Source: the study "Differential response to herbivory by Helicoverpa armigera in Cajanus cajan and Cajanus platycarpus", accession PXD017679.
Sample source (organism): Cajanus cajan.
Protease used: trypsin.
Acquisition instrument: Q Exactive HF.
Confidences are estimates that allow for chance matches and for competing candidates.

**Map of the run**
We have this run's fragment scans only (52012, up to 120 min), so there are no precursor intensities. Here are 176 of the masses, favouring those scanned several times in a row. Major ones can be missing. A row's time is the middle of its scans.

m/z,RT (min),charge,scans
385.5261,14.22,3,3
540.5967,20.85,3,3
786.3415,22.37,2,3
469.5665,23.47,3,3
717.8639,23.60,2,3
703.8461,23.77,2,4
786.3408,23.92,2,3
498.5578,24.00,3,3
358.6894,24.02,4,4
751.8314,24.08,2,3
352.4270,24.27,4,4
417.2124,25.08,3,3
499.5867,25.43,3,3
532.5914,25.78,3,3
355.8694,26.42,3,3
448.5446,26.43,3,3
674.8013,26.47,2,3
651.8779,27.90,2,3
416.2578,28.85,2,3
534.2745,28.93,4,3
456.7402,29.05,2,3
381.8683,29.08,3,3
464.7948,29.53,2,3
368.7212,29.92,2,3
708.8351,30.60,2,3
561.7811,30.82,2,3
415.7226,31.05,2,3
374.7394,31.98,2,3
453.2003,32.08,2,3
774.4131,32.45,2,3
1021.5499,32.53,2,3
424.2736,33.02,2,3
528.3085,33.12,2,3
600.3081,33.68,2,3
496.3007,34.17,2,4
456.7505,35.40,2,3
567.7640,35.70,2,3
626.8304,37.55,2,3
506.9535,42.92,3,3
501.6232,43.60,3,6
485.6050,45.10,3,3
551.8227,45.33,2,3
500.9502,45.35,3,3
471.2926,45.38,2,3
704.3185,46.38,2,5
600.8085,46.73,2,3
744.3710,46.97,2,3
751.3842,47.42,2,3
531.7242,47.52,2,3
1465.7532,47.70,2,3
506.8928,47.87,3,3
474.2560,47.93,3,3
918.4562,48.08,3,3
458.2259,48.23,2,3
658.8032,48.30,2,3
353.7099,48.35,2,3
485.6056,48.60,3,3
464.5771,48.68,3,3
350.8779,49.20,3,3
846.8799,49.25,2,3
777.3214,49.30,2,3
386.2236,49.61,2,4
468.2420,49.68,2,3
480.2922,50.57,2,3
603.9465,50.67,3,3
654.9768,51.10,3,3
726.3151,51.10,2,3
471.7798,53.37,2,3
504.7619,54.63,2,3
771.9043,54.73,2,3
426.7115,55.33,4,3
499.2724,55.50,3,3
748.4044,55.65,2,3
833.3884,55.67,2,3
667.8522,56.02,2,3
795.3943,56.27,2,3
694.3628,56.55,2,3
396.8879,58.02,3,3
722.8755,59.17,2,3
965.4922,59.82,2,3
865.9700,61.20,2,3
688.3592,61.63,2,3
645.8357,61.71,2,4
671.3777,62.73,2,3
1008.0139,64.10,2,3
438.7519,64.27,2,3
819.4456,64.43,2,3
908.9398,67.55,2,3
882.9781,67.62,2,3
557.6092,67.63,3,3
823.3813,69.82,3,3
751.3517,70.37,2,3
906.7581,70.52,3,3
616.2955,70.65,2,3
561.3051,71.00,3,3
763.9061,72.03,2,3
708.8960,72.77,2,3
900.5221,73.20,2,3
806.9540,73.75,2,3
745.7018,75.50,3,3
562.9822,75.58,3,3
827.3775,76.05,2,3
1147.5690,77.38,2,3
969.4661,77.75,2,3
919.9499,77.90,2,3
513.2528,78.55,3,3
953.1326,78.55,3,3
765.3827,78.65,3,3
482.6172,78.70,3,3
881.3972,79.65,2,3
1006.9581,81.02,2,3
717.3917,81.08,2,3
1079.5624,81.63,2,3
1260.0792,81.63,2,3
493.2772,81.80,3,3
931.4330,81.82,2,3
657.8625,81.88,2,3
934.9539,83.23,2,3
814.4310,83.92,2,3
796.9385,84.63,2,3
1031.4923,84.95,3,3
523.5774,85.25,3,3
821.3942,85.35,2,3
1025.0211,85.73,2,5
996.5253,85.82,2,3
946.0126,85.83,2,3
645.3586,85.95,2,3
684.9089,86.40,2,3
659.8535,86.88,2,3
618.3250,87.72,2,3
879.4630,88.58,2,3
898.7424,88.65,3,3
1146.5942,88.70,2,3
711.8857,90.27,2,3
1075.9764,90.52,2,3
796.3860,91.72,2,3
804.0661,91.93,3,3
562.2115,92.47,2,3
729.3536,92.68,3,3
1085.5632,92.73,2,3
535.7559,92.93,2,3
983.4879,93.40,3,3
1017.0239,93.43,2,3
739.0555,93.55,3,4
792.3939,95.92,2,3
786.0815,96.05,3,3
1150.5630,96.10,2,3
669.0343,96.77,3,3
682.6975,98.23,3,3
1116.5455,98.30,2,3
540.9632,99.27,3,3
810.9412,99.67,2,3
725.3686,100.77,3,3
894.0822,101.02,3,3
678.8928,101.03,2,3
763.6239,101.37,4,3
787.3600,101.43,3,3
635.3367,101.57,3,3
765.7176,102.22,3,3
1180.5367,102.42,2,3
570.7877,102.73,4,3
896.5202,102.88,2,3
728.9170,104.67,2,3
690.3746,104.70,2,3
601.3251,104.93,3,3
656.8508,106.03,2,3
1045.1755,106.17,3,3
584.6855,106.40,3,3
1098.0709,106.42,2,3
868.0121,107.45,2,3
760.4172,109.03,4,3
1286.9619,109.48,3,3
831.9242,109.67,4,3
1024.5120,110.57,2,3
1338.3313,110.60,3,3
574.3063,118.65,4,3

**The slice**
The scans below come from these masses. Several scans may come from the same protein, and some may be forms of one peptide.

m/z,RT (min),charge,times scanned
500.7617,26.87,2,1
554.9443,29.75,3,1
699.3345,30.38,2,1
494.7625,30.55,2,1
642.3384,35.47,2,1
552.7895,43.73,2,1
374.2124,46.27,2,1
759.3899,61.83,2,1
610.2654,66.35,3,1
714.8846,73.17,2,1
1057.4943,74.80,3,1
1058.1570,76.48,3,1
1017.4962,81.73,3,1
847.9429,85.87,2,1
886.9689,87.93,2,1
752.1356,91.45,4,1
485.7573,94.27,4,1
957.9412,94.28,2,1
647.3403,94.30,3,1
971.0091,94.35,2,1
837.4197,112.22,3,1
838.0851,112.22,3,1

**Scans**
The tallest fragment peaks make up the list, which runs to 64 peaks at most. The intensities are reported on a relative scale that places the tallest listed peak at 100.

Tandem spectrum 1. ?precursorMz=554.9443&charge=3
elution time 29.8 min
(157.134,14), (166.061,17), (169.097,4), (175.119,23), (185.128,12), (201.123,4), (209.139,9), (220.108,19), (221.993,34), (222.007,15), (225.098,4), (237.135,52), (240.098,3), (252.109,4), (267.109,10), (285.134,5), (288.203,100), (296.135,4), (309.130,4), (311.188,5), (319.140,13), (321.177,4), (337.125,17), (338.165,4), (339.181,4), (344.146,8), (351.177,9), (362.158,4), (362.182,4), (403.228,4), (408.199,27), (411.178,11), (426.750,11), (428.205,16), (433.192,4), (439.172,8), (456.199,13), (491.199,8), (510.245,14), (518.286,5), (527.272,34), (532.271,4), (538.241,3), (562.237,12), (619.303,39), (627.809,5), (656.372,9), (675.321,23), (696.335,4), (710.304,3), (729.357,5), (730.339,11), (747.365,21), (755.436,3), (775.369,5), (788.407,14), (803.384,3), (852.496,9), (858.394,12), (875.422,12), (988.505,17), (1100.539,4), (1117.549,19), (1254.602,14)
Likeliest peptide: IASHHELQQSEDLR (confidence 99%)
Fragment ions:
(157.134,14) a2, (166.061,17) ?, (169.097,4) ?, (175.119,23) y1, (185.128,12) b2, (201.123,4) ?, (209.139,9) ?, (220.108,19) ?, (221.993,34) ?, (222.007,15) ?, (225.098,4) int. SH, (237.135,52) ?, (240.098,3) ?, (252.109,4) ?, (267.109,10) int. HE, (285.134,5) ?, (288.203,100) y2, (296.135,4) int. ASH, (309.130,4) ?, (311.188,5) ?, (319.140,13) ?, (321.177,4) ?, (337.125,17) ?, (338.165,4) b6(2+), (339.181,4) ?, (344.146,8) int. SHH-H2O, (351.177,9) ?, (362.158,4) int. SHH, (362.182,4) ?, (403.228,4) y3, (408.199,27) ?, (411.178,11) ?, (426.750,11) ?, (428.205,16) ?, (433.192,4) int. ASHH, (439.172,8) ?, (456.199,13) ?, (491.199,8) int. SHHE, (510.245,14) ?, (518.286,5) ?, (527.272,34) ?, (532.271,4) y4, (538.241,3) ?, (562.237,12) ?, (619.303,39) y5, (627.809,5) y10(2+), (656.372,9) ?, (675.321,23) b6, (696.335,4) y11(2+), (710.304,3) ?, (729.357,5) y6-H2O, (730.339,11) y6-NH3, (747.365,21) y6, (755.436,3) ?, (775.369,5) y13(2+), (788.407,14) b7, (803.384,3) ?, (852.496,9) ?, (858.394,12) y7-NH3, (875.422,12) y7, (988.505,17) y8, (1100.539,4) ?, (1117.549,19) y9, (1254.602,14) y10

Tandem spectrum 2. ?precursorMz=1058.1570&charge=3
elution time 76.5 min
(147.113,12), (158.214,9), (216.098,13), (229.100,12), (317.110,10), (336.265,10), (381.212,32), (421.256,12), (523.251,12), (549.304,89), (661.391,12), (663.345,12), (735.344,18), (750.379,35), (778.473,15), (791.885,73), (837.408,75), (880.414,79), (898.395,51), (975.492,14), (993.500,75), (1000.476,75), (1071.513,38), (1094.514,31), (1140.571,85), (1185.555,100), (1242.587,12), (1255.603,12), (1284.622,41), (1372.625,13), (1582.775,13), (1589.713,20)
Likeliest peptide: GLLHSDQELFN(deam)GGSTDSQVNAYSSNPASFK at M+1 (confidence 90%)
Fragment ions:
(147.113,12) y1, (158.214,9) ?, (216.098,13) int. SQ, (229.100,12) ?, (317.110,10) int. N(deam)GGS, (336.265,10) ?, (381.212,32) y3, (421.256,12) b4, (523.251,12) ?, (549.304,89) y5, (661.391,12) ?, (663.345,12) y6, (735.344,18) ?, (750.379,35) y7, (778.473,15) ?, (791.885,73) ?, (837.408,75) y8, (880.414,79) b8, (898.395,51) ?, (975.492,14) b9-H2O, (993.500,75) b9, (1000.476,75) y9, (1071.513,38) y10, (1094.514,31) ?, (1140.571,85) b10, (1185.555,100) y11, (1242.587,12) ?, (1255.603,12) b11, (1284.622,41) y12, (1372.625,13) ?, (1582.775,13) ?, (1589.713,20) ?

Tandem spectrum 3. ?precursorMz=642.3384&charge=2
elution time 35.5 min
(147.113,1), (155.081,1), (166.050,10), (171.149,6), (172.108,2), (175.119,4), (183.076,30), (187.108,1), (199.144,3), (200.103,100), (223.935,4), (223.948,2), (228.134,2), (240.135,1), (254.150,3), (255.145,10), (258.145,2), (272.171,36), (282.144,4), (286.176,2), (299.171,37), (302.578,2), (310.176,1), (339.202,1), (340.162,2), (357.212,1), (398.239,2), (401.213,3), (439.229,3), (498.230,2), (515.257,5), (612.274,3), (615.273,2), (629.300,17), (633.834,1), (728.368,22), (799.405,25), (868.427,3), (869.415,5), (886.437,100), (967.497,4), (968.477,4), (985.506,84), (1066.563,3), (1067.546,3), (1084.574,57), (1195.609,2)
Likeliest peptide: AQVVSAVNNEPR (confidence 99%)
Fragment ions:
(147.113,1) ?, (155.081,1) ?, (166.050,10) ?, (171.149,6) int. VV-CO, (172.108,2) a2, (175.119,4) y1, (183.076,30) b2-NH3, (187.108,1) int. VS, (199.144,3) int. VV, (200.103,100) b2, (223.935,4) ?, (223.948,2) ?, (228.134,2) int. QV, (240.135,1) int. VSA-H2O, (254.150,3) ?, (255.145,10) y2-NH3, (258.145,2) int. VSA, (272.171,36) y2, (282.144,4) b3-NH3, (286.176,2) int. VVS, (299.171,37) b3, (302.578,2) ?, (310.176,1) ?, (339.202,1) ?, (340.162,2) ?, (357.212,1) int. VVSA, (398.239,2) b4, (401.213,3) y3, (439.229,3) ?, (498.230,2) y4-NH3, (515.257,5) y4, (612.274,3) y5-NH3, (615.273,2) ?, (629.300,17) y5, (633.834,1) ?, (728.368,22) y6, (799.405,25) y7, (868.427,3) y8-H2O, (869.415,5) y8-NH3, (886.437,100) y8, (967.497,4) y9-H2O, (968.477,4) y9-NH3, (985.506,84) y9, (1066.563,3) y10-H2O, (1067.546,3) y10-NH3, (1084.574,57) y10, (1195.609,2) y11-NH3

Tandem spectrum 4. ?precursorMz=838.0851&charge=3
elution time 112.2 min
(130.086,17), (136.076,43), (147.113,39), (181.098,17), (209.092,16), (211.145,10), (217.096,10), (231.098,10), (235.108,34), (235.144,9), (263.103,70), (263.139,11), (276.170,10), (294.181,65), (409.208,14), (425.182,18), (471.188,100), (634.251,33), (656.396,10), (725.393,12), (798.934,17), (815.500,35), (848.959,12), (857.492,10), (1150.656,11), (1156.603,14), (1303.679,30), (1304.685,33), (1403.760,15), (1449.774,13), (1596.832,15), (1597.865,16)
Likeliest peptide: EPFDYYVFGQNYIRPLVDFK at M+2 (confidence 90%)
Fragment ions:
(130.086,17) y1-NH3, (136.076,43) immonium Y, (147.113,39) y1, (181.098,17) ?, (209.092,16) b2-H2O, (211.145,10) int. PL, (217.096,10) ?, (231.098,10) ?, (235.108,34) int. FD-CO, (235.144,9) int. YV-CO, (263.103,70) int. FD, (263.139,11) int. YV, (276.170,10) y2-H2O, (294.181,65) y2, (409.208,14) y3, (425.182,18) ?, (471.188,100) b4-H2O, (634.251,33) b5-H2O, (656.396,10) ?, (725.393,12) y12(2+), (798.934,17) y13(2+), (815.500,35) ?, (848.959,12) ?, (857.492,10) y7-NH3, (1150.656,11) y9, (1156.603,14) ?, (1303.679,30) ?, (1304.685,33) ?, (1403.760,15) ?, (1449.774,13) y12, (1596.832,15) y13, (1597.865,16) ?

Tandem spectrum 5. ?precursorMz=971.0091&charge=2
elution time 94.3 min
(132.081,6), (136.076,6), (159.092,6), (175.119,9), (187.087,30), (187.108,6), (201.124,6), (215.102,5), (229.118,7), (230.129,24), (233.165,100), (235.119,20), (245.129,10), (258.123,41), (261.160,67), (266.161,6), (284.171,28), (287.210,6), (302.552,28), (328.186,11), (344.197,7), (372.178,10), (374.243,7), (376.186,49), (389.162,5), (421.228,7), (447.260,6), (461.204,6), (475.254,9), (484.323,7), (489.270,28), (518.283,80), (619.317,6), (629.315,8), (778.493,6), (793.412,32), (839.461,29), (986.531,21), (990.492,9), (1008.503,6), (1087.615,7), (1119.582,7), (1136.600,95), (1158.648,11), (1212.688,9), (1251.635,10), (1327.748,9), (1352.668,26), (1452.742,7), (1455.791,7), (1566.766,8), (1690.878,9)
Likeliest peptide: IFLDVTDPFVFQPHHK at M+1 (confidence 99%)
Fragment ions:
(132.081,6) ?, (136.076,6) ?, (159.092,6) ?, (175.119,9) ?, (187.087,30) ?, (187.108,6) int. DV-CO, (201.124,6) int. VT, (215.102,5) int. DV, (229.118,7) int. LD, (230.129,24) ?, (233.165,100) a2, (235.119,20) int. PH, (245.129,10) int. PF, (258.123,41) ?, (261.160,67) b2, (266.161,6) y2-H2O, (284.171,28) y2, (287.210,6) ?, (302.552,28) ?, (328.186,11) int. LDV, (344.197,7) int. PFV, (372.178,10) int. PHH, (374.243,7) b3, (376.186,49) int. FLD, (389.162,5) ?, (421.228,7) y3, (447.260,6) ?, (461.204,6) int. TDPF, (475.254,9) int. FLDV, (484.323,7) ?, (489.270,28) b4, (518.283,80) y4, (619.317,6) ?, (629.315,8) y5-NH3, (778.493,6) ?, (793.412,32) y6, (839.461,29) ?, (986.531,21) ?, (990.492,9) ?, (1008.503,6) ?, (1087.615,7) ?, (1119.582,7) y9-NH3, (1136.600,95) y9, (1158.648,11) ?, (1212.688,9) ?, (1251.635,10) y10, (1327.748,9) ?, (1352.668,26) y11, (1452.742,7) ?, (1455.791,7) ?, (1566.766,8) y13, (1690.878,9) ?

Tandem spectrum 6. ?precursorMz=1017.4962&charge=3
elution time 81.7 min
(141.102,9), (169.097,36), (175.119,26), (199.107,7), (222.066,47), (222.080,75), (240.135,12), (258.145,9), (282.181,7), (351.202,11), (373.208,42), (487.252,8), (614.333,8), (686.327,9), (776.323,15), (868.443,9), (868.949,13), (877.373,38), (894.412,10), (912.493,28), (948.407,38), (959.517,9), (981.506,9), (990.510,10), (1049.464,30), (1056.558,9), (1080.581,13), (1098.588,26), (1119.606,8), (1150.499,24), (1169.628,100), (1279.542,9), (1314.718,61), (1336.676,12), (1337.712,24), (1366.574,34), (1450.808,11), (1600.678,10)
Likeliest peptide: IISYHGAGISVAPAISFSETTATC(cam)ENPEK (confidence 99%)
Fragment ions:
(141.102,9) int. AP-CO, (169.097,36) int. AP, (175.119,26) ?, (199.107,7) ?, (222.066,47) ?, (222.080,75) ?, (240.135,12) int. APA, (258.145,9) y2-H2O, (282.181,7) int. PAI, (351.202,11) ?, (373.208,42) y3, (487.252,8) y4, (614.333,8) b5, (686.327,9) ?, (776.323,15) y6, (868.443,9) ?, (868.949,13) ?, (877.373,38) y7, (894.412,10) ?, (912.493,28) b9, (948.407,38) y8, (959.517,9) ?, (981.506,9) b10-H2O, (990.510,10) ?, (1049.464,30) y9, (1056.558,9) ?, (1080.581,13) b11-H2O, (1098.588,26) b11, (1119.606,8) ?, (1150.499,24) y10, (1169.628,100) b12, (1279.542,9) y11, (1314.718,61) ?, (1336.676,12) ?, (1337.712,24) b14, (1366.574,34) y12, (1450.808,11) b15, (1600.678,10) y14

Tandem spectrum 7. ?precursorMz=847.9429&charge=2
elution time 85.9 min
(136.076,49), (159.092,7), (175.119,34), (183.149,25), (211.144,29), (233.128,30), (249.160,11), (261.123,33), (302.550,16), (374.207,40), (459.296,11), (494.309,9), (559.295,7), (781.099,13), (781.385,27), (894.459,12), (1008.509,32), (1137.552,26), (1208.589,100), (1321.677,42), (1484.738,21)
Likeliest peptide: LPYIAENLTYVAGDR (confidence 99%)
Fragment ions:
(136.076,49) immonium Y, (159.092,7) ?, (175.119,34) y1, (183.149,25) a2, (211.144,29) b2, (233.128,30) int. PY-CO, (249.160,11) ?, (261.123,33) int. PY, (302.550,16) ?, (374.207,40) b3, (459.296,11) ?, (494.309,9) ?, (559.295,7) ?, (781.099,13) ?, (781.385,27) y7, (894.459,12) y8, (1008.509,32) y9, (1137.552,26) y10, (1208.589,100) y11, (1321.677,42) y12, (1484.738,21) y13

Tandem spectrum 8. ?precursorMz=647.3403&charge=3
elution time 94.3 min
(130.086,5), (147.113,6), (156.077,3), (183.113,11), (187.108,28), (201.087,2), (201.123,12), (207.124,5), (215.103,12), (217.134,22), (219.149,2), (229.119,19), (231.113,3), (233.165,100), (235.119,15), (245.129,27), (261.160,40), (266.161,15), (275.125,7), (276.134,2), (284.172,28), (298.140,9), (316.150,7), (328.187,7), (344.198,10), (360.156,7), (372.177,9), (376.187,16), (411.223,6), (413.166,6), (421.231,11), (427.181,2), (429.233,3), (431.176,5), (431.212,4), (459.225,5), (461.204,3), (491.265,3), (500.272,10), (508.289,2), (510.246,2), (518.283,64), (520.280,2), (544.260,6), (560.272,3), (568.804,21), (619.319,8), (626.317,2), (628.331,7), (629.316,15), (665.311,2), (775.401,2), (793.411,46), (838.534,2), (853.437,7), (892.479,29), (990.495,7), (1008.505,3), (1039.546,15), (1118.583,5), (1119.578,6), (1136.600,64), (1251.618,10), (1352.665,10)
Likeliest peptide: IFLDVTDPFVFQPHHK (confidence 99%)
Fragment ions:
(130.086,5) y1-NH3, (147.113,6) y1, (156.077,3) ?, (183.113,11) int. VT-H2O, (187.108,28) int. DV-CO, (201.087,2) ?, (201.123,12) int. VT, (207.124,5) int. PH-CO, (215.103,12) int. DV, (217.134,22) int. PF-CO, (219.149,2) ?, (229.119,19) int. LD, (231.113,3) ?, (233.165,100) a2, (235.119,15) int. PH, (245.129,27) int. PF, (261.160,40) b2, (266.161,15) y2-H2O, (275.125,7) int. HH, (276.134,2) int. FQ, (284.172,28) y2, (298.140,9) int. DVT-H2O, (316.150,7) int. DVT, (328.187,7) int. LDV, (344.198,10) int. PFV, (360.156,7) int. DPF, (372.177,9) int. PHH, (376.187,16) int. FLD, (411.223,6) ?, (413.166,6) ?, (421.231,11) y3, (427.181,2) ?, (429.233,3) int. LDVT, (431.176,5) int. DVTD, (431.212,4) ?, (459.225,5) int. DPFV, (461.204,3) int. TDPF, (491.265,3) int. PFVF, (500.272,10) y4-H2O, (508.289,2) ?, (510.246,2) int. FQPH, (518.283,64) y4, (520.280,2) y8(2+), (544.260,6) ?, (560.272,3) ?, (568.804,21) y9(2+), (619.319,8) ?, (626.317,2) y10(2+), (628.331,7) ?, (629.316,15) y5-NH3, (665.311,2) ?, (775.401,2) ?, (793.411,46) y6, (838.534,2) ?, (853.437,7) ?, (892.479,29) y7, (990.495,7) ?, (1008.505,3) ?, (1039.546,15) y8, (1118.583,5) ?, (1119.578,6) y9-NH3, (1136.600,64) y9, (1251.618,10) y10, (1352.665,10) y11

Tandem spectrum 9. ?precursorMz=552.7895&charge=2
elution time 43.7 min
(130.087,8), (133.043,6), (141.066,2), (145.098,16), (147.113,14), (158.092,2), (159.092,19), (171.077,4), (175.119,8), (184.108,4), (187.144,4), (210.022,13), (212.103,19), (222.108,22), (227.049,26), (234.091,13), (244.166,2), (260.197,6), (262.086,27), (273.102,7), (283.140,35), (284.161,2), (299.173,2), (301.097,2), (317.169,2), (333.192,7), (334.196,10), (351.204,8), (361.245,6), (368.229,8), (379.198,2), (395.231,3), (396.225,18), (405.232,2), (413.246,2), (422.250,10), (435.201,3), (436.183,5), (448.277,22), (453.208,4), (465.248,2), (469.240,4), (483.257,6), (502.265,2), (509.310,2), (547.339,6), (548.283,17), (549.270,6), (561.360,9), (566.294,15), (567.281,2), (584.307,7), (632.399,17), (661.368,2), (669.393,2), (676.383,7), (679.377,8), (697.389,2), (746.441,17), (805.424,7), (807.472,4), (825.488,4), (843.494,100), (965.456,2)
Likeliest peptide: TC(cam)PNALSTIK (confidence 99%)
Fragment ions:
(130.087,8) y1-NH3, (133.043,6) immonium C(cam), (141.066,2) ?, (145.098,16) ?, (147.113,14) y1, (158.092,2) ?, (159.092,19) ?, (171.077,4) ?, (175.119,8) ?, (184.108,4) int. PN-CO, (187.144,4) ?, (210.022,13) ?, (212.103,19) int. PN, (222.108,22) ?, (227.049,26) ?, (234.091,13) a2, (244.166,2) ?, (260.197,6) y2, (262.086,27) b2, (273.102,7) ?, (283.140,35) int. PNA, (284.161,2) ?, (299.173,2) int. NAL, (301.097,2) ?, (317.169,2) ?, (333.192,7) ?, (334.196,10) ?, (351.204,8) ?, (361.245,6) y3, (368.229,8) ?, (379.198,2) ?, (395.231,3) ?, (396.225,18) int. PNAL, (405.232,2) ?, (413.246,2) y8-H2O(2+), (422.250,10) y8(2+), (435.201,3) ?, (436.183,5) ?, (448.277,22) y4, (453.208,4) ?, (465.248,2) ?, (469.240,4) ?, (483.257,6) int. PNALS, (502.265,2) y9(2+), (509.310,2) ?, (547.339,6) ?, (548.283,17) ?, (549.270,6) ?, (561.360,9) y5, (566.294,15) ?, (567.281,2) ?, (584.307,7) int. PNALST, (632.399,17) y6, (661.368,2) ?, (669.393,2) ?, (676.383,7) ?, (679.377,8) ?, (697.389,2) ?, (746.441,17) y7, (805.424,7) ?, (807.472,4) ?, (825.488,4) y8-H2O, (843.494,100) y8, (965.456,2) ?

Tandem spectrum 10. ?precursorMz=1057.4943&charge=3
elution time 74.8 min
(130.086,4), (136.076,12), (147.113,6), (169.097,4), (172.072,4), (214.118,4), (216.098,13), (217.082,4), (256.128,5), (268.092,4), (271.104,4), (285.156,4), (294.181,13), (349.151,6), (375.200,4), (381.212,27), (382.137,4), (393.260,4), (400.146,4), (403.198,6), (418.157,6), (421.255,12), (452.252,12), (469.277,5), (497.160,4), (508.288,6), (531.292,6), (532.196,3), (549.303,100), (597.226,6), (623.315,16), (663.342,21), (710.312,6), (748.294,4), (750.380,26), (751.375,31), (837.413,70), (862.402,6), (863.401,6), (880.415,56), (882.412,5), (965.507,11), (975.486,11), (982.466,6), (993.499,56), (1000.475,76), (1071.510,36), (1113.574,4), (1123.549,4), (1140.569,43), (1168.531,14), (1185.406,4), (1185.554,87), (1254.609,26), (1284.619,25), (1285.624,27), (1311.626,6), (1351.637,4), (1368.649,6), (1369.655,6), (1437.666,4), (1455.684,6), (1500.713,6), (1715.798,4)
Likeliest peptide: GLLHSDQELFNGGSTDSQVNAYSSNPASFK (confidence 99%)
Fragment ions:
(130.086,4) y1-NH3, (136.076,12) immonium Y, (147.113,6) y1, (169.097,4) int. PA, (172.072,4) int. NG, (214.118,4) int. VN, (216.098,13) int. SQ, (217.082,4) int. TD, (256.128,5) int. PAS, (268.092,4) ?, (271.104,4) ?, (285.156,4) int. VNA, (294.181,13) y2, (349.151,6) int. NAY, (375.200,4) int. LFN, (381.212,27) y3, (382.137,4) ?, (393.260,4) a4, (400.146,4) ?, (403.198,6) int. PASF, (418.157,6) ?, (421.255,12) b4, (452.252,12) y4, (469.277,5) ?, (497.160,4) ?, (508.288,6) b5, (531.292,6) y5-H2O, (532.196,3) ?, (549.303,100) y5, (597.226,6) ?, (623.315,16) b6, (663.342,21) y6, (710.312,6) ?, (748.294,4) ?, (750.380,26) y7, (751.375,31) b7, (837.413,70) y8, (862.402,6) b8-H2O, (863.401,6) b8-NH3, (880.415,56) b8, (882.412,5) ?, (965.507,11) a9, (975.486,11) b9-H2O, (982.466,6) y9-H2O, (993.499,56) b9, (1000.475,76) y9, (1071.510,36) y10, (1113.574,4) ?, (1123.549,4) b10-NH3, (1140.569,43) b10, (1168.531,14) y11-NH3, (1185.406,4) ?, (1185.554,87) y11, (1254.609,26) b11, (1284.619,25) y12, (1285.624,27) y12 M+1, (1311.626,6) b12, (1351.637,4) b13-NH3, (1368.649,6) b13, (1369.655,6) b13 M+1, (1437.666,4) b14-H2O, (1455.684,6) b14, (1500.713,6) ?, (1715.798,4) y16

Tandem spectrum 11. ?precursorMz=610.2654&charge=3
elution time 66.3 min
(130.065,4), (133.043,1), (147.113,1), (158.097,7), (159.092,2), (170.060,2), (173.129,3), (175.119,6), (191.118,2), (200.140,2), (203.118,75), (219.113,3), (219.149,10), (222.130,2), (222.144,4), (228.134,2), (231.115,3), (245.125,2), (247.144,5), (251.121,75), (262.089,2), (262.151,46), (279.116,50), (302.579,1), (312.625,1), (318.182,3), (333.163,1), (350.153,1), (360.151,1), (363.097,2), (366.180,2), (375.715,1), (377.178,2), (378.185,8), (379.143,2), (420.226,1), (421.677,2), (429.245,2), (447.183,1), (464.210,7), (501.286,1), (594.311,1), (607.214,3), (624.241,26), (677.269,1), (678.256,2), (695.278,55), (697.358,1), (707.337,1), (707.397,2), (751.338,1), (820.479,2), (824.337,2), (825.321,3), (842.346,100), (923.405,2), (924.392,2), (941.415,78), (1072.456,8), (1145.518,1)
Likeliest peptide: no reliable match
Part of the spectrum fits: FMVFAC(cam)SDSR (2+, m/z 610.27): y1 175.119, y2 262.151, b2 279.116, y3 377.178, b3 378.185, y4 464.210, y5 624.241, y6 695.278, y7 842.346, y8 941.415, y9 1072.456

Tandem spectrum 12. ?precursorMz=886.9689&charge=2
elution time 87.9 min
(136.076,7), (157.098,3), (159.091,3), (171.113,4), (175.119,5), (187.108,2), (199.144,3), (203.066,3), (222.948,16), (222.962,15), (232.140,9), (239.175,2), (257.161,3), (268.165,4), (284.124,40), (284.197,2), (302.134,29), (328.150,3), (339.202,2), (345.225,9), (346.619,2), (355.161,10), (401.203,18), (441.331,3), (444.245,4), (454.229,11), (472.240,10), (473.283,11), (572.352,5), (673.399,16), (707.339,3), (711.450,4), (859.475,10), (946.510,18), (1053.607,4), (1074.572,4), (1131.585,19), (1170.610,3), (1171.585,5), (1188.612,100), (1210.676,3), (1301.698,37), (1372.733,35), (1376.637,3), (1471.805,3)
Likeliest peptide: DSVVALGGQSWTVQLGR (confidence 99%)
Fragment ions:
(136.076,7) ?, (157.098,3) ?, (159.091,3) immonium W, (171.113,4) int. VA, (175.119,5) y1, (187.108,2) int. SV, (199.144,3) int. VV, (203.066,3) b2, (222.948,16) ?, (222.962,15) ?, (232.140,9) y2, (239.175,2) ?, (257.161,3) ?, (268.165,4) ?, (284.124,40) b3-H2O, (284.197,2) int. VAL, (302.134,29) b3, (328.150,3) ?, (339.202,2) ?, (345.225,9) y3, (346.619,2) ?, (355.161,10) ?, (401.203,18) b4, (441.331,3) ?, (444.245,4) a5, (454.229,11) b5-H2O, (472.240,10) b5, (473.283,11) y4, (572.352,5) y5, (673.399,16) y6, (707.339,3) ?, (711.450,4) ?, (859.475,10) y7, (946.510,18) y8, (1053.607,4) ?, (1074.572,4) y9, (1131.585,19) y10, (1170.610,3) y11-H2O, (1171.585,5) y11-NH3, (1188.612,100) y11, (1210.676,3) ?, (1301.698,37) y12, (1372.733,35) y13, (1376.637,3) ?, (1471.805,3) y14

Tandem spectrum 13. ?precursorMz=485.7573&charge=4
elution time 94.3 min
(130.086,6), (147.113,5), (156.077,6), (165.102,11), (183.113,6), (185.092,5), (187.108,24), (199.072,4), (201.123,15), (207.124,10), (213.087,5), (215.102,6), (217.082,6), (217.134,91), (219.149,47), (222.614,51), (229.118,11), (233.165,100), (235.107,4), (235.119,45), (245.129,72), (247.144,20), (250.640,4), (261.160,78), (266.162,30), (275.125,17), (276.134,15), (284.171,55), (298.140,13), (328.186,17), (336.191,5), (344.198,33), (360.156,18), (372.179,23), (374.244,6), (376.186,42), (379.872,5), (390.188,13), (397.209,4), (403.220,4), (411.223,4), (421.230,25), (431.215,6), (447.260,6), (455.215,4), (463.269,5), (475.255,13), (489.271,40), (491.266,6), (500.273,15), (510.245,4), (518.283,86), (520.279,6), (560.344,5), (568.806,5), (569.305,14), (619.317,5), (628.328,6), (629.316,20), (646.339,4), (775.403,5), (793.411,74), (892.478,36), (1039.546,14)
Same neutral mass as scan 8, at another charge and at about the same time. Recurring here: scan 8's y2, y3, y4, y6, y7, y8, y8(2+) and y9(2+).
Likeliest peptide: IFLDVTDPFVFQPHHK (confidence 99%)
Fragment ions:
(130.086,6) y1-NH3, (147.113,5) y1, (156.077,6) ?, (165.102,11) ?, (183.113,6) int. VT-H2O, (185.092,5) int. DP-CO, (187.108,24) int. DV-CO, (199.072,4) int. TD-H2O, (201.123,15) int. VT, (207.124,10) int. PH-CO, (213.087,5) int. DP, (215.102,6) int. DV, (217.082,6) int. TD, (217.134,91) int. PF-CO, (219.149,47) int. FV-CO, (222.614,51) ?, (229.118,11) int. LD, (233.165,100) a2, (235.107,4) ?, (235.119,45) int. PH, (245.129,72) int. PF, (247.144,20) int. FV, (250.640,4) ?, (261.160,78) b2, (266.162,30) y2-H2O, (275.125,17) int. HH, (276.134,15) int. FQ, (284.171,55) y2, (298.140,13) ?, (328.186,17) int. LDV, (336.191,5) ?, (344.198,33) int. PFV, (360.156,18) int. DPF, (372.179,23) int. PHH, (374.244,6) b3, (376.186,42) int. FLD, (379.872,5) ?, (390.188,13) ?, (397.209,4) y6(2+), (403.220,4) y3-H2O, (411.223,4) ?, (421.230,25) y3, (431.215,6) ?, (447.260,6) ?, (455.215,4) ?, (463.269,5) ?, (475.255,13) int. FLDV, (489.271,40) b4, (491.266,6) int. PFVF, (500.273,15) y4-H2O, (510.245,4) int. FQPH, (518.283,86) y4, (520.279,6) y8(2+), (560.344,5) ?, (568.806,5) y9(2+), (569.305,14) ?, (619.317,5) ?, (628.328,6) ?, (629.316,20) y5-NH3, (646.339,4) y5, (775.403,5) ?, (793.411,74) y6, (892.478,36) y7, (1039.546,14) y8

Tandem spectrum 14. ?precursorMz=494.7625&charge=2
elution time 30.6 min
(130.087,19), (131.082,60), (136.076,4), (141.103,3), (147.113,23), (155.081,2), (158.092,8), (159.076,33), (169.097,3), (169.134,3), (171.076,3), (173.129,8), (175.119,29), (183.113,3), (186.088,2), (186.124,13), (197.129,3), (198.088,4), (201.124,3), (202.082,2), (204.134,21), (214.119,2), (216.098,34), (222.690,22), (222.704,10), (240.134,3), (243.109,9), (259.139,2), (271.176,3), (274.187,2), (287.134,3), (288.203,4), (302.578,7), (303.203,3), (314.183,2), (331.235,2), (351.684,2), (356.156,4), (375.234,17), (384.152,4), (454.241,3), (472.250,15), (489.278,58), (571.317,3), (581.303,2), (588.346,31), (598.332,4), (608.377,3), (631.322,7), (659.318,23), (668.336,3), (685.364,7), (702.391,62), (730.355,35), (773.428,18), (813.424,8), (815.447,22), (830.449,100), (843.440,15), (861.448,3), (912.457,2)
Likeliest peptide: SAGANVNSLR (confidence 99%)
Fragment ions:
(130.087,19) ?, (131.082,60) a2, (136.076,4) ?, (141.103,3) ?, (147.113,23) ?, (155.081,2) ?, (158.092,8) y1-NH3, (159.076,33) b2, (169.097,3) ?, (169.134,3) ?, (171.076,3) ?, (173.129,8) int. SL-CO, (175.119,29) y1, (183.113,3) int. SL-H2O, (186.088,2) int. AN, (186.124,13) int. NV-CO, (197.129,3) ?, (198.088,4) b3-H2O, (201.124,3) int. SL, (202.082,2) int. NS, (204.134,21) ?, (214.119,2) int. NV, (216.098,34) b3, (222.690,22) ?, (222.704,10) ?, (240.134,3) ?, (243.109,9) int. GAN, (259.139,2) a4, (271.176,3) y2-NH3, (274.187,2) ?, (287.134,3) b4, (288.203,4) y2, (302.578,7) ?, (303.203,3) ?, (314.183,2) ?, (331.235,2) ?, (351.684,2) ?, (356.156,4) ?, (375.234,17) y3, (384.152,4) b5-NH3, (454.241,3) ?, (472.250,15) y4-NH3, (489.278,58) y4, (571.317,3) y5-NH3, (581.303,2) ?, (588.346,31) y5, (598.332,4) ?, (608.377,3) ?, (631.322,7) ?, (659.318,23) ?, (668.336,3) ?, (685.364,7) y6-NH3, (702.391,62) y6, (730.355,35) ?, (773.428,18) y7, (813.424,8) y8-NH3, (815.447,22) ?, (830.449,100) y8, (843.440,15) ?, (861.448,3) ?, (912.457,2) ?

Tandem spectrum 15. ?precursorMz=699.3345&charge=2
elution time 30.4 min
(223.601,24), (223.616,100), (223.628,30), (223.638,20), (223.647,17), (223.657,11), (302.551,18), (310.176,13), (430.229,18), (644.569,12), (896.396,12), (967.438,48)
Likeliest peptide: SDKVAEAEQEYK at M+1 (confidence 90%)
Fragment ions:
(223.601,24) ?, (223.616,100) ?, (223.628,30) ?, (223.638,20) ?, (223.647,17) ?, (223.657,11) ?, (302.551,18) ?, (310.176,13) y2, (430.229,18) b4, (644.569,12) ?, (896.396,12) y7, (967.438,48) y8

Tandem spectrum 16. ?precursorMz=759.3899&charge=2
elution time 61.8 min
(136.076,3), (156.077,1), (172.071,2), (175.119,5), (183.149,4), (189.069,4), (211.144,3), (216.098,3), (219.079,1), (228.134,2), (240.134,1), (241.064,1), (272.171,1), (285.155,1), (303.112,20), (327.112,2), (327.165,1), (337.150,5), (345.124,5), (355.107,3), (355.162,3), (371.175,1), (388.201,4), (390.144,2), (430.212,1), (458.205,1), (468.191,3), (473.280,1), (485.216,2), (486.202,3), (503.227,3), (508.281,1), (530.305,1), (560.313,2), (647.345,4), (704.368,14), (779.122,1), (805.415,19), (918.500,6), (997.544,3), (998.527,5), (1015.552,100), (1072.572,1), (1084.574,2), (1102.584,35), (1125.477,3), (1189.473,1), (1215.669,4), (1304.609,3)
Likeliest peptide: MGNLSPLTGSSGQIR (confidence 99%)
Fragment ions:
(136.076,3) ?, (156.077,1) ?, (172.071,2) int. GN, (175.119,5) y1, (183.149,4) int. PL-CO, (189.069,4) b2, (211.144,3) int. PL, (216.098,3) ?, (219.079,1) ?, (228.134,2) int. NL, (240.134,1) ?, (241.064,1) ?, (272.171,1) ?, (285.155,1) int. GNL, (303.112,20) b3, (327.112,2) ?, (327.165,1) ?, (337.150,5) ?, (345.124,5) ?, (355.107,3) ?, (355.162,3) ?, (371.175,1) ?, (388.201,4) ?, (390.144,2) ?, (430.212,1) ?, (458.205,1) ?, (468.191,3) ?, (473.280,1) y4, (485.216,2) b5-H2O, (486.202,3) b5-NH3, (503.227,3) b5, (508.281,1) y10(2+), (530.305,1) ?, (560.313,2) y5, (647.345,4) y6, (704.368,14) y7, (779.122,1) ?, (805.415,19) y8, (918.500,6) y9, (997.544,3) y10-H2O, (998.527,5) y10-NH3, (1015.552,100) y10, (1072.572,1) ?, (1084.574,2) y11-H2O, (1102.584,35) y11, (1125.477,3) ?, (1189.473,1) ?, (1215.669,4) y12, (1304.609,3) ?

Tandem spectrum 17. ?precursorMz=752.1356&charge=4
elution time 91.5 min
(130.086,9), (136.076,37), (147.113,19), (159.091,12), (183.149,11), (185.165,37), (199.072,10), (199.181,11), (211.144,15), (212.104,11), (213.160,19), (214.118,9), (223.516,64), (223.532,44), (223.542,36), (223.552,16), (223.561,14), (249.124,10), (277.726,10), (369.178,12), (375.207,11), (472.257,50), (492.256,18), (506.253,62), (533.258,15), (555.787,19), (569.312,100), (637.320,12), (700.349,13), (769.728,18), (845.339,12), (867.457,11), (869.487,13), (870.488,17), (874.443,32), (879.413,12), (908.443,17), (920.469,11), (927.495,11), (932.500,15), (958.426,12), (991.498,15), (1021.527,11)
Likeliest peptide: LVEHSGPPGHVYPLAILC(cam)HDIMPPPMK (confidence 90%)
Fragment ions:
(130.086,9) y1-NH3, (136.076,37) immonium Y, (147.113,19) y1, (159.091,12) ?, (183.149,11) int. PL-CO, (185.165,37) a2, (199.072,10) ?, (199.181,11) ?, (211.144,15) int. PL, (212.104,11) ?, (213.160,19) b2, (214.118,9) ?, (223.516,64) ?, (223.532,44) ?, (223.542,36) ?, (223.552,16) ?, (223.561,14) ?, (249.124,10) ?, (277.726,10) ?, (369.178,12) ?, (375.207,11) y3, (472.257,50) y4, (492.256,18) ?, (506.253,62) b10(2+), (533.258,15) y9(2+), (555.787,19) b11(2+), (569.312,100) y5, (637.320,12) b12(2+), (700.349,13) y6, (769.728,18) ?, (845.339,12) ?, (867.457,11) ?, (869.487,13) ?, (870.488,17) ?, (874.443,32) b9, (879.413,12) ?, (908.443,17) ?, (920.469,11) ?, (927.495,11) ?, (932.500,15) ?, (958.426,12) ?, (991.498,15) ?, (1021.527,11) ?

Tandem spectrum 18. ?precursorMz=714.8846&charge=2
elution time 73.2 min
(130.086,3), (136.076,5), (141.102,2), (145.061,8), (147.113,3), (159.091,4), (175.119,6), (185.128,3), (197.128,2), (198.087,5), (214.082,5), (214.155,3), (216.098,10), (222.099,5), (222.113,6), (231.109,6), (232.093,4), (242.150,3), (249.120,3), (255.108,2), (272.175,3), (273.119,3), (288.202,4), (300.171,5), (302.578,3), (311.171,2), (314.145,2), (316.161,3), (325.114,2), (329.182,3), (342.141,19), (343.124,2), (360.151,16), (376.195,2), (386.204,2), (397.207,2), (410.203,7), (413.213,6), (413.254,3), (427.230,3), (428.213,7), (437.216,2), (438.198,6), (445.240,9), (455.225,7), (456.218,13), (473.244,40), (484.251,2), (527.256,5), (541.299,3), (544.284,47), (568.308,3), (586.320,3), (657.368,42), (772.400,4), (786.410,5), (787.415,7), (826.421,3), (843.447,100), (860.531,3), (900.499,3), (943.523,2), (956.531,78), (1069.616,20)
Likeliest peptide: SGSQIIWIAPSGGR (confidence 99%)
Fragment ions:
(130.086,3) ?, (136.076,5) ?, (141.102,2) ?, (145.061,8) b2, (147.113,3) ?, (159.091,4) immonium W, (175.119,6) y1, (185.128,3) int. IA, (197.128,2) ?, (198.087,5) int. SQ-H2O, (214.082,5) b3-H2O, (214.155,3) int. QI-CO, (216.098,10) int. SQ, (222.099,5) ?, (222.113,6) ?, (231.109,6) ?, (232.093,4) b3, (242.150,3) int. QI, (249.120,3) ?, (255.108,2) int. GSQ-H2O, (272.175,3) int. IW-CO, (273.119,3) int. GSQ, (288.202,4) ?, (300.171,5) int. IW, (302.578,3) ?, (311.171,2) int. SQI-H2O, (314.145,2) ?, (316.161,3) ?, (325.114,2) ?, (329.182,3) int. SQI, (342.141,19) b4-H2O, (343.124,2) b4-NH3, (360.151,16) b4, (376.195,2) y4, (386.204,2) int. GSQI, (397.207,2) ?, (410.203,7) ?, (413.213,6) ?, (413.254,3) int. IIW, (427.230,3) ?, (428.213,7) ?, (437.216,2) ?, (438.198,6) ?, (445.240,9) ?, (455.225,7) b5-H2O, (456.218,13) y5-NH3, (473.244,40) ?, (484.251,2) ?, (527.256,5) y6-NH3, (541.299,3) ?, (544.284,47) y6, (568.308,3) b6-H2O, (586.320,3) b6, (657.368,42) y7, (772.400,4) b7, (786.410,5) ?, (787.415,7) ?, (826.421,3) y8-NH3, (843.447,100) y8, (860.531,3) ?, (900.499,3) ?, (943.523,2) ?, (956.531,78) ?, (1069.616,20) y10

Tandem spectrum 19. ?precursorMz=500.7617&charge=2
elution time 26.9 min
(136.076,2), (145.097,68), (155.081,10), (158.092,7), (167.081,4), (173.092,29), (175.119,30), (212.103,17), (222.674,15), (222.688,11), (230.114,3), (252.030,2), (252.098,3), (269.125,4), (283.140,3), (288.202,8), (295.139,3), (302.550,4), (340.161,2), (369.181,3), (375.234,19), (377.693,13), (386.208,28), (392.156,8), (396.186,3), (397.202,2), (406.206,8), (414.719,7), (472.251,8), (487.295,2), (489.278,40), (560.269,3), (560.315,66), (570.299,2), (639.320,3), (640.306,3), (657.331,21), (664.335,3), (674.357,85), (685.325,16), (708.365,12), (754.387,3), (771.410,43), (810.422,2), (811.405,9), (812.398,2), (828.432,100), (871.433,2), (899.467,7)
Likeliest peptide: TAGPNANSIR (confidence 99%)
Fragment ions:
(136.076,2) ?, (145.097,68) a2, (155.081,10) b2-H2O, (158.092,7) y1-NH3, (167.081,4) ?, (173.092,29) b2, (175.119,30) y1, (212.103,17) b3-H2O, (222.674,15) ?, (222.688,11) ?, (230.114,3) b3, (252.030,2) ?, (252.098,3) ?, (269.125,4) int. GPN, (283.140,3) int. PNA, (288.202,8) y2, (295.139,3) ?, (302.550,4) ?, (340.161,2) int. AGPN, (369.181,3) ?, (375.234,19) y3, (377.693,13) y7-NH3(2+), (386.208,28) y7(2+), (392.156,8) ?, (396.186,3) ?, (397.202,2) ?, (406.206,8) y8-NH3(2+), (414.719,7) y8(2+), (472.251,8) y4-NH3, (487.295,2) ?, (489.278,40) y4, (560.269,3) ?, (560.315,66) y5, (570.299,2) ?, (639.320,3) ?, (640.306,3) ?, (657.331,21) y6-NH3, (664.335,3) ?, (674.357,85) y6, (685.325,16) ?, (708.365,12) ?, (754.387,3) y7-NH3, (771.410,43) y7, (810.422,2) y8-H2O, (811.405,9) y8-NH3, (812.398,2) ?, (828.432,100) y8, (871.433,2) ?, (899.467,7) y9

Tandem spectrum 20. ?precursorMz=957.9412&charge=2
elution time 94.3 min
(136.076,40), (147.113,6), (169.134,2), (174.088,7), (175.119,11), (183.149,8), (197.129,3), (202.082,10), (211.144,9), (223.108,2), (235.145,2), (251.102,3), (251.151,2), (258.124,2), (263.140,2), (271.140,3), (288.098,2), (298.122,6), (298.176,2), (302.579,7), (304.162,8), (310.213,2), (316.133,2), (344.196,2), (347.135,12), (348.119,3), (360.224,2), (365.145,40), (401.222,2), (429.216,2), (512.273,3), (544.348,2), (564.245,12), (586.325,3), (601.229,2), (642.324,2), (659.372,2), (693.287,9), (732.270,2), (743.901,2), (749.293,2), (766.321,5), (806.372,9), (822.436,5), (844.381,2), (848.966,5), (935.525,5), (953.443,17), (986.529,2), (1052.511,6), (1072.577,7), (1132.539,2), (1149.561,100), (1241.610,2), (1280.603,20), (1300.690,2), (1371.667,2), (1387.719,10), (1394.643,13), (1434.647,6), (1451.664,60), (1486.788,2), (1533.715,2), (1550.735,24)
Likeliest peptide: NSYVGNMPVFIEMEER (confidence 99%)
Fragment ions:
(136.076,40) immonium Y, (147.113,6) ?, (169.134,2) int. PV-CO, (174.088,7) a2, (175.119,11) y1, (183.149,8) ?, (197.129,3) int. PV, (202.082,10) b2, (211.144,9) ?, (223.108,2) int. SY-CO, (235.145,2) int. YV-CO, (251.102,3) int. SY, (251.151,2) ?, (258.124,2) ?, (263.140,2) int. YV, (271.140,3) int. VGN, (288.098,2) ?, (298.122,6) ?, (298.176,2) ?, (302.579,7) ?, (304.162,8) y2, (310.213,2) ?, (316.133,2) ?, (344.196,2) int. PVF, (347.135,12) b3-H2O, (348.119,3) b3-NH3, (360.224,2) ?, (365.145,40) b3, (401.222,2) ?, (429.216,2) ?, (512.273,3) ?, (544.348,2) ?, (564.245,12) y4, (586.325,3) int. PVFIE, (601.229,2) ?, (642.324,2) ?, (659.372,2) ?, (693.287,9) y5, (732.270,2) ?, (743.901,2) ?, (749.293,2) b7-NH3, (766.321,5) b7, (806.372,9) y6, (822.436,5) ?, (844.381,2) ?, (848.966,5) ?, (935.525,5) ?, (953.443,17) y7, (986.529,2) ?, (1052.511,6) y8, (1072.577,7) ?, (1132.539,2) y9-NH3, (1149.561,100) y9, (1241.610,2) ?, (1280.603,20) y10, (1300.690,2) ?, (1371.667,2) ?, (1387.719,10) ?, (1394.643,13) y11, (1434.647,6) y12-NH3, (1451.664,60) y12, (1486.788,2) ?, (1533.715,2) y13-NH3, (1550.735,24) y13
Probably mixed in: MSPLVSDLHLYDIANVK (2+, m/z 958.00): y1 147.113, b3 316.133, y3 360.224, b4 429.216, y5 544.348, y6 659.372, y7 822.436, y8 935.525, y9 1072.577, y11 1300.690, b12 1371.667, y12 1387.719, y13 1486.788

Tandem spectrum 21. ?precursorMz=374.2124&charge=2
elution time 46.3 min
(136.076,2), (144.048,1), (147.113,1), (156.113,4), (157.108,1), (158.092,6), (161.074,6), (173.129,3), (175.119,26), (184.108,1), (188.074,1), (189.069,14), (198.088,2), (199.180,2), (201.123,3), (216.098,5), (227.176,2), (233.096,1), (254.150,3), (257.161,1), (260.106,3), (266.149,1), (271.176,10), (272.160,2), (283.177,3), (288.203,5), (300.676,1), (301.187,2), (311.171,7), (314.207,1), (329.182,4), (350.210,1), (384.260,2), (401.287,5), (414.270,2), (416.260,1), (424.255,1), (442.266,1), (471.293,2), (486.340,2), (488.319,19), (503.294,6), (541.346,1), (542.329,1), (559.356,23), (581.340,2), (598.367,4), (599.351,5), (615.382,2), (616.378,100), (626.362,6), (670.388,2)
Likeliest peptide: MGASLLR (confidence 99%)
Fragment ions:
(136.076,2) ?, (144.048,1) ?, (147.113,1) ?, (156.113,4) ?, (157.108,1) y1-H2O, (158.092,6) y1-NH3, (161.074,6) a2, (173.129,3) int. SL-CO, (175.119,26) y1, (184.108,1) ?, (188.074,1) ?, (189.069,14) b2, (198.088,2) int. GAS-H2O, (199.180,2) int. LL-CO, (201.123,3) int. SL, (216.098,5) int. GAS, (227.176,2) int. LL, (233.096,1) ?, (254.150,3) int. ASL-H2O, (257.161,1) ?, (260.106,3) b3, (266.149,1) ?, (271.176,10) y2-NH3, (272.160,2) int. ASL, (283.177,3) ?, (288.203,5) y2, (300.676,1) ?, (301.187,2) ?, (311.171,7) ?, (314.207,1) int. SLL, (329.182,4) int. GASL, (350.210,1) ?, (384.260,2) y3-NH3, (401.287,5) y3, (414.270,2) ?, (416.260,1) ?, (424.255,1) ?, (442.266,1) ?, (471.293,2) y4-NH3, (486.340,2) ?, (488.319,19) y4, (503.294,6) ?, (541.346,1) y5-H2O, (542.329,1) y5-NH3, (559.356,23) y5, (581.340,2) ?, (598.367,4) y6-H2O, (599.351,5) y6-NH3, (615.382,2) ?, (616.378,100) y6, (626.362,6) ?, (670.388,2) ?

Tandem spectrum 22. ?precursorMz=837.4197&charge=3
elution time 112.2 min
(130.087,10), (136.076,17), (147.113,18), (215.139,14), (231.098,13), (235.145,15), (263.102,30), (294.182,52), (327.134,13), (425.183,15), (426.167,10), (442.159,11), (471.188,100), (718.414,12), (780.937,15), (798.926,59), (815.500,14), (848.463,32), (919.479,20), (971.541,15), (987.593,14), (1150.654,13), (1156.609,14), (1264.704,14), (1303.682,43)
Likeliest peptide: EPFDYYVFGQNYIRPLVDFK (confidence 90%)
Fragment ions:
(130.087,10) y1-NH3, (136.076,17) immonium Y, (147.113,18) y1, (215.139,14) ?, (231.098,13) ?, (235.145,15) ?, (263.102,30) int. FD, (294.182,52) y2, (327.134,13) int. YY, (425.183,15) ?, (426.167,10) int. FDY, (442.159,11) int. DYY, (471.188,100) b4-H2O, (718.414,12) y6, (780.937,15) ?, (798.926,59) y13(2+), (815.500,14) ?, (848.463,32) y14(2+), (919.479,20) ?, (971.541,15) ?, (987.593,14) y8, (1150.654,13) y9, (1156.609,14) ?, (1264.704,14) y10, (1303.682,43) ?

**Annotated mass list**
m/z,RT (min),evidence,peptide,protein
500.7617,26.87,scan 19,TAGPNANSIR,Peroxidase (A0A151QVW9)
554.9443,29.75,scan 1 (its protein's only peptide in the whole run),IASHHELQQSEDLR,Sorting nexin-2 (A0A151U3N0) (rests on one peptide)
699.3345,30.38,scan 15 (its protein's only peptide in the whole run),SDKVAEAEQEYK at M+1,Sorting nexin-2 (A0A151U3N0) (rests on one peptide)
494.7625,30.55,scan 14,SAGANVNSLR,a variant or close relative of Peroxidase (A0A151QVW9)
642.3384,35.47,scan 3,AQVVSAVNNEPR,Peroxidase (A0A151QVW9)
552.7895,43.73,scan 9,TC(cam)PNALSTIK,Peroxidase (A0A151QVW9)
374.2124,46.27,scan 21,MGASLLR,Peroxidase (A0A151QVW9)
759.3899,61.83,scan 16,MGNLSPLTGSSGQIR,Peroxidase (A0A151QVW9)
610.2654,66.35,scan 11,unknown,-
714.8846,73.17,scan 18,SGSQIIWIAPSGGR,"Glycerol-3-phosphate acyltransferase, chloroplastic (A0A151TH93)"
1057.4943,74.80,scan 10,GLLHSDQELFNGGSTDSQVNAYSSNPASFK,Peroxidase (A0A151QVW9)
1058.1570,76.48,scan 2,GLLHSDQELFN(deam)GGSTDSQVNAYSSNPASFK at M+1,Peroxidase (A0A151QVW9)
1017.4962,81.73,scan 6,IISYHGAGISVAPAISFSETTATC(cam)ENPEK,"Glycerol-3-phosphate acyltransferase, chloroplastic (A0A151TH93)"
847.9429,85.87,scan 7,LPYIAENLTYVAGDR,"Glycerol-3-phosphate acyltransferase, chloroplastic (A0A151TH93)"
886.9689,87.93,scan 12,DSVVALGGQSWTVQLGR,Peroxidase (A0A151QVW9)
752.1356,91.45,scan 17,LVEHSGPPGHVYPLAILC(cam)HDIMPPPMK,"Glycerol-3-phosphate acyltransferase, chloroplastic (A0A151TH93)"
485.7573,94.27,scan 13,IFLDVTDPFVFQPHHK,"Glycerol-3-phosphate acyltransferase, chloroplastic (A0A151TH93)"
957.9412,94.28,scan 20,NSYVGNMPVFIEMEER,"Glycerol-3-phosphate acyltransferase, chloroplastic (A0A151TH93)"
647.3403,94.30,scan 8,IFLDVTDPFVFQPHHK,"Glycerol-3-phosphate acyltransferase, chloroplastic (A0A151TH93)"
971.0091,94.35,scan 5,IFLDVTDPFVFQPHHK at M+1,"Glycerol-3-phosphate acyltransferase, chloroplastic (A0A151TH93)"
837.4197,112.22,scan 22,EPFDYYVFGQNYIRPLVDFK,"Glycerol-3-phosphate acyltransferase, chloroplastic (A0A151TH93)"
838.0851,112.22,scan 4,EPFDYYVFGQNYIRPLVDFK at M+2,"Glycerol-3-phosphate acyltransferase, chloroplastic (A0A151TH93)"

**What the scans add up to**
- Scans 1 and 15: 2 peptides of Sorting nexin-2 (KK1_006554, A0A151U3N0). These scans cover residues 72-85 and 274-285 of its 353 residues.
- Scans 2, 3, 9, 10, 12, 14, 16, 19 and 21: 8 peptides of Peroxidase (KK1_044578, A0A151QVW9) or of its close relatives.
- Scans 4, 5, 6, 7, 8, 13, 17, 18, 20 and 22: 7 peptides of Glycerol-3-phosphate acyltransferase, chloroplastic (KK1_012724, A0A151TH93). These scans cover residues 74-89, 93-128, 158-172, 224-237, 263-289 and 299-327 of its 371 residues.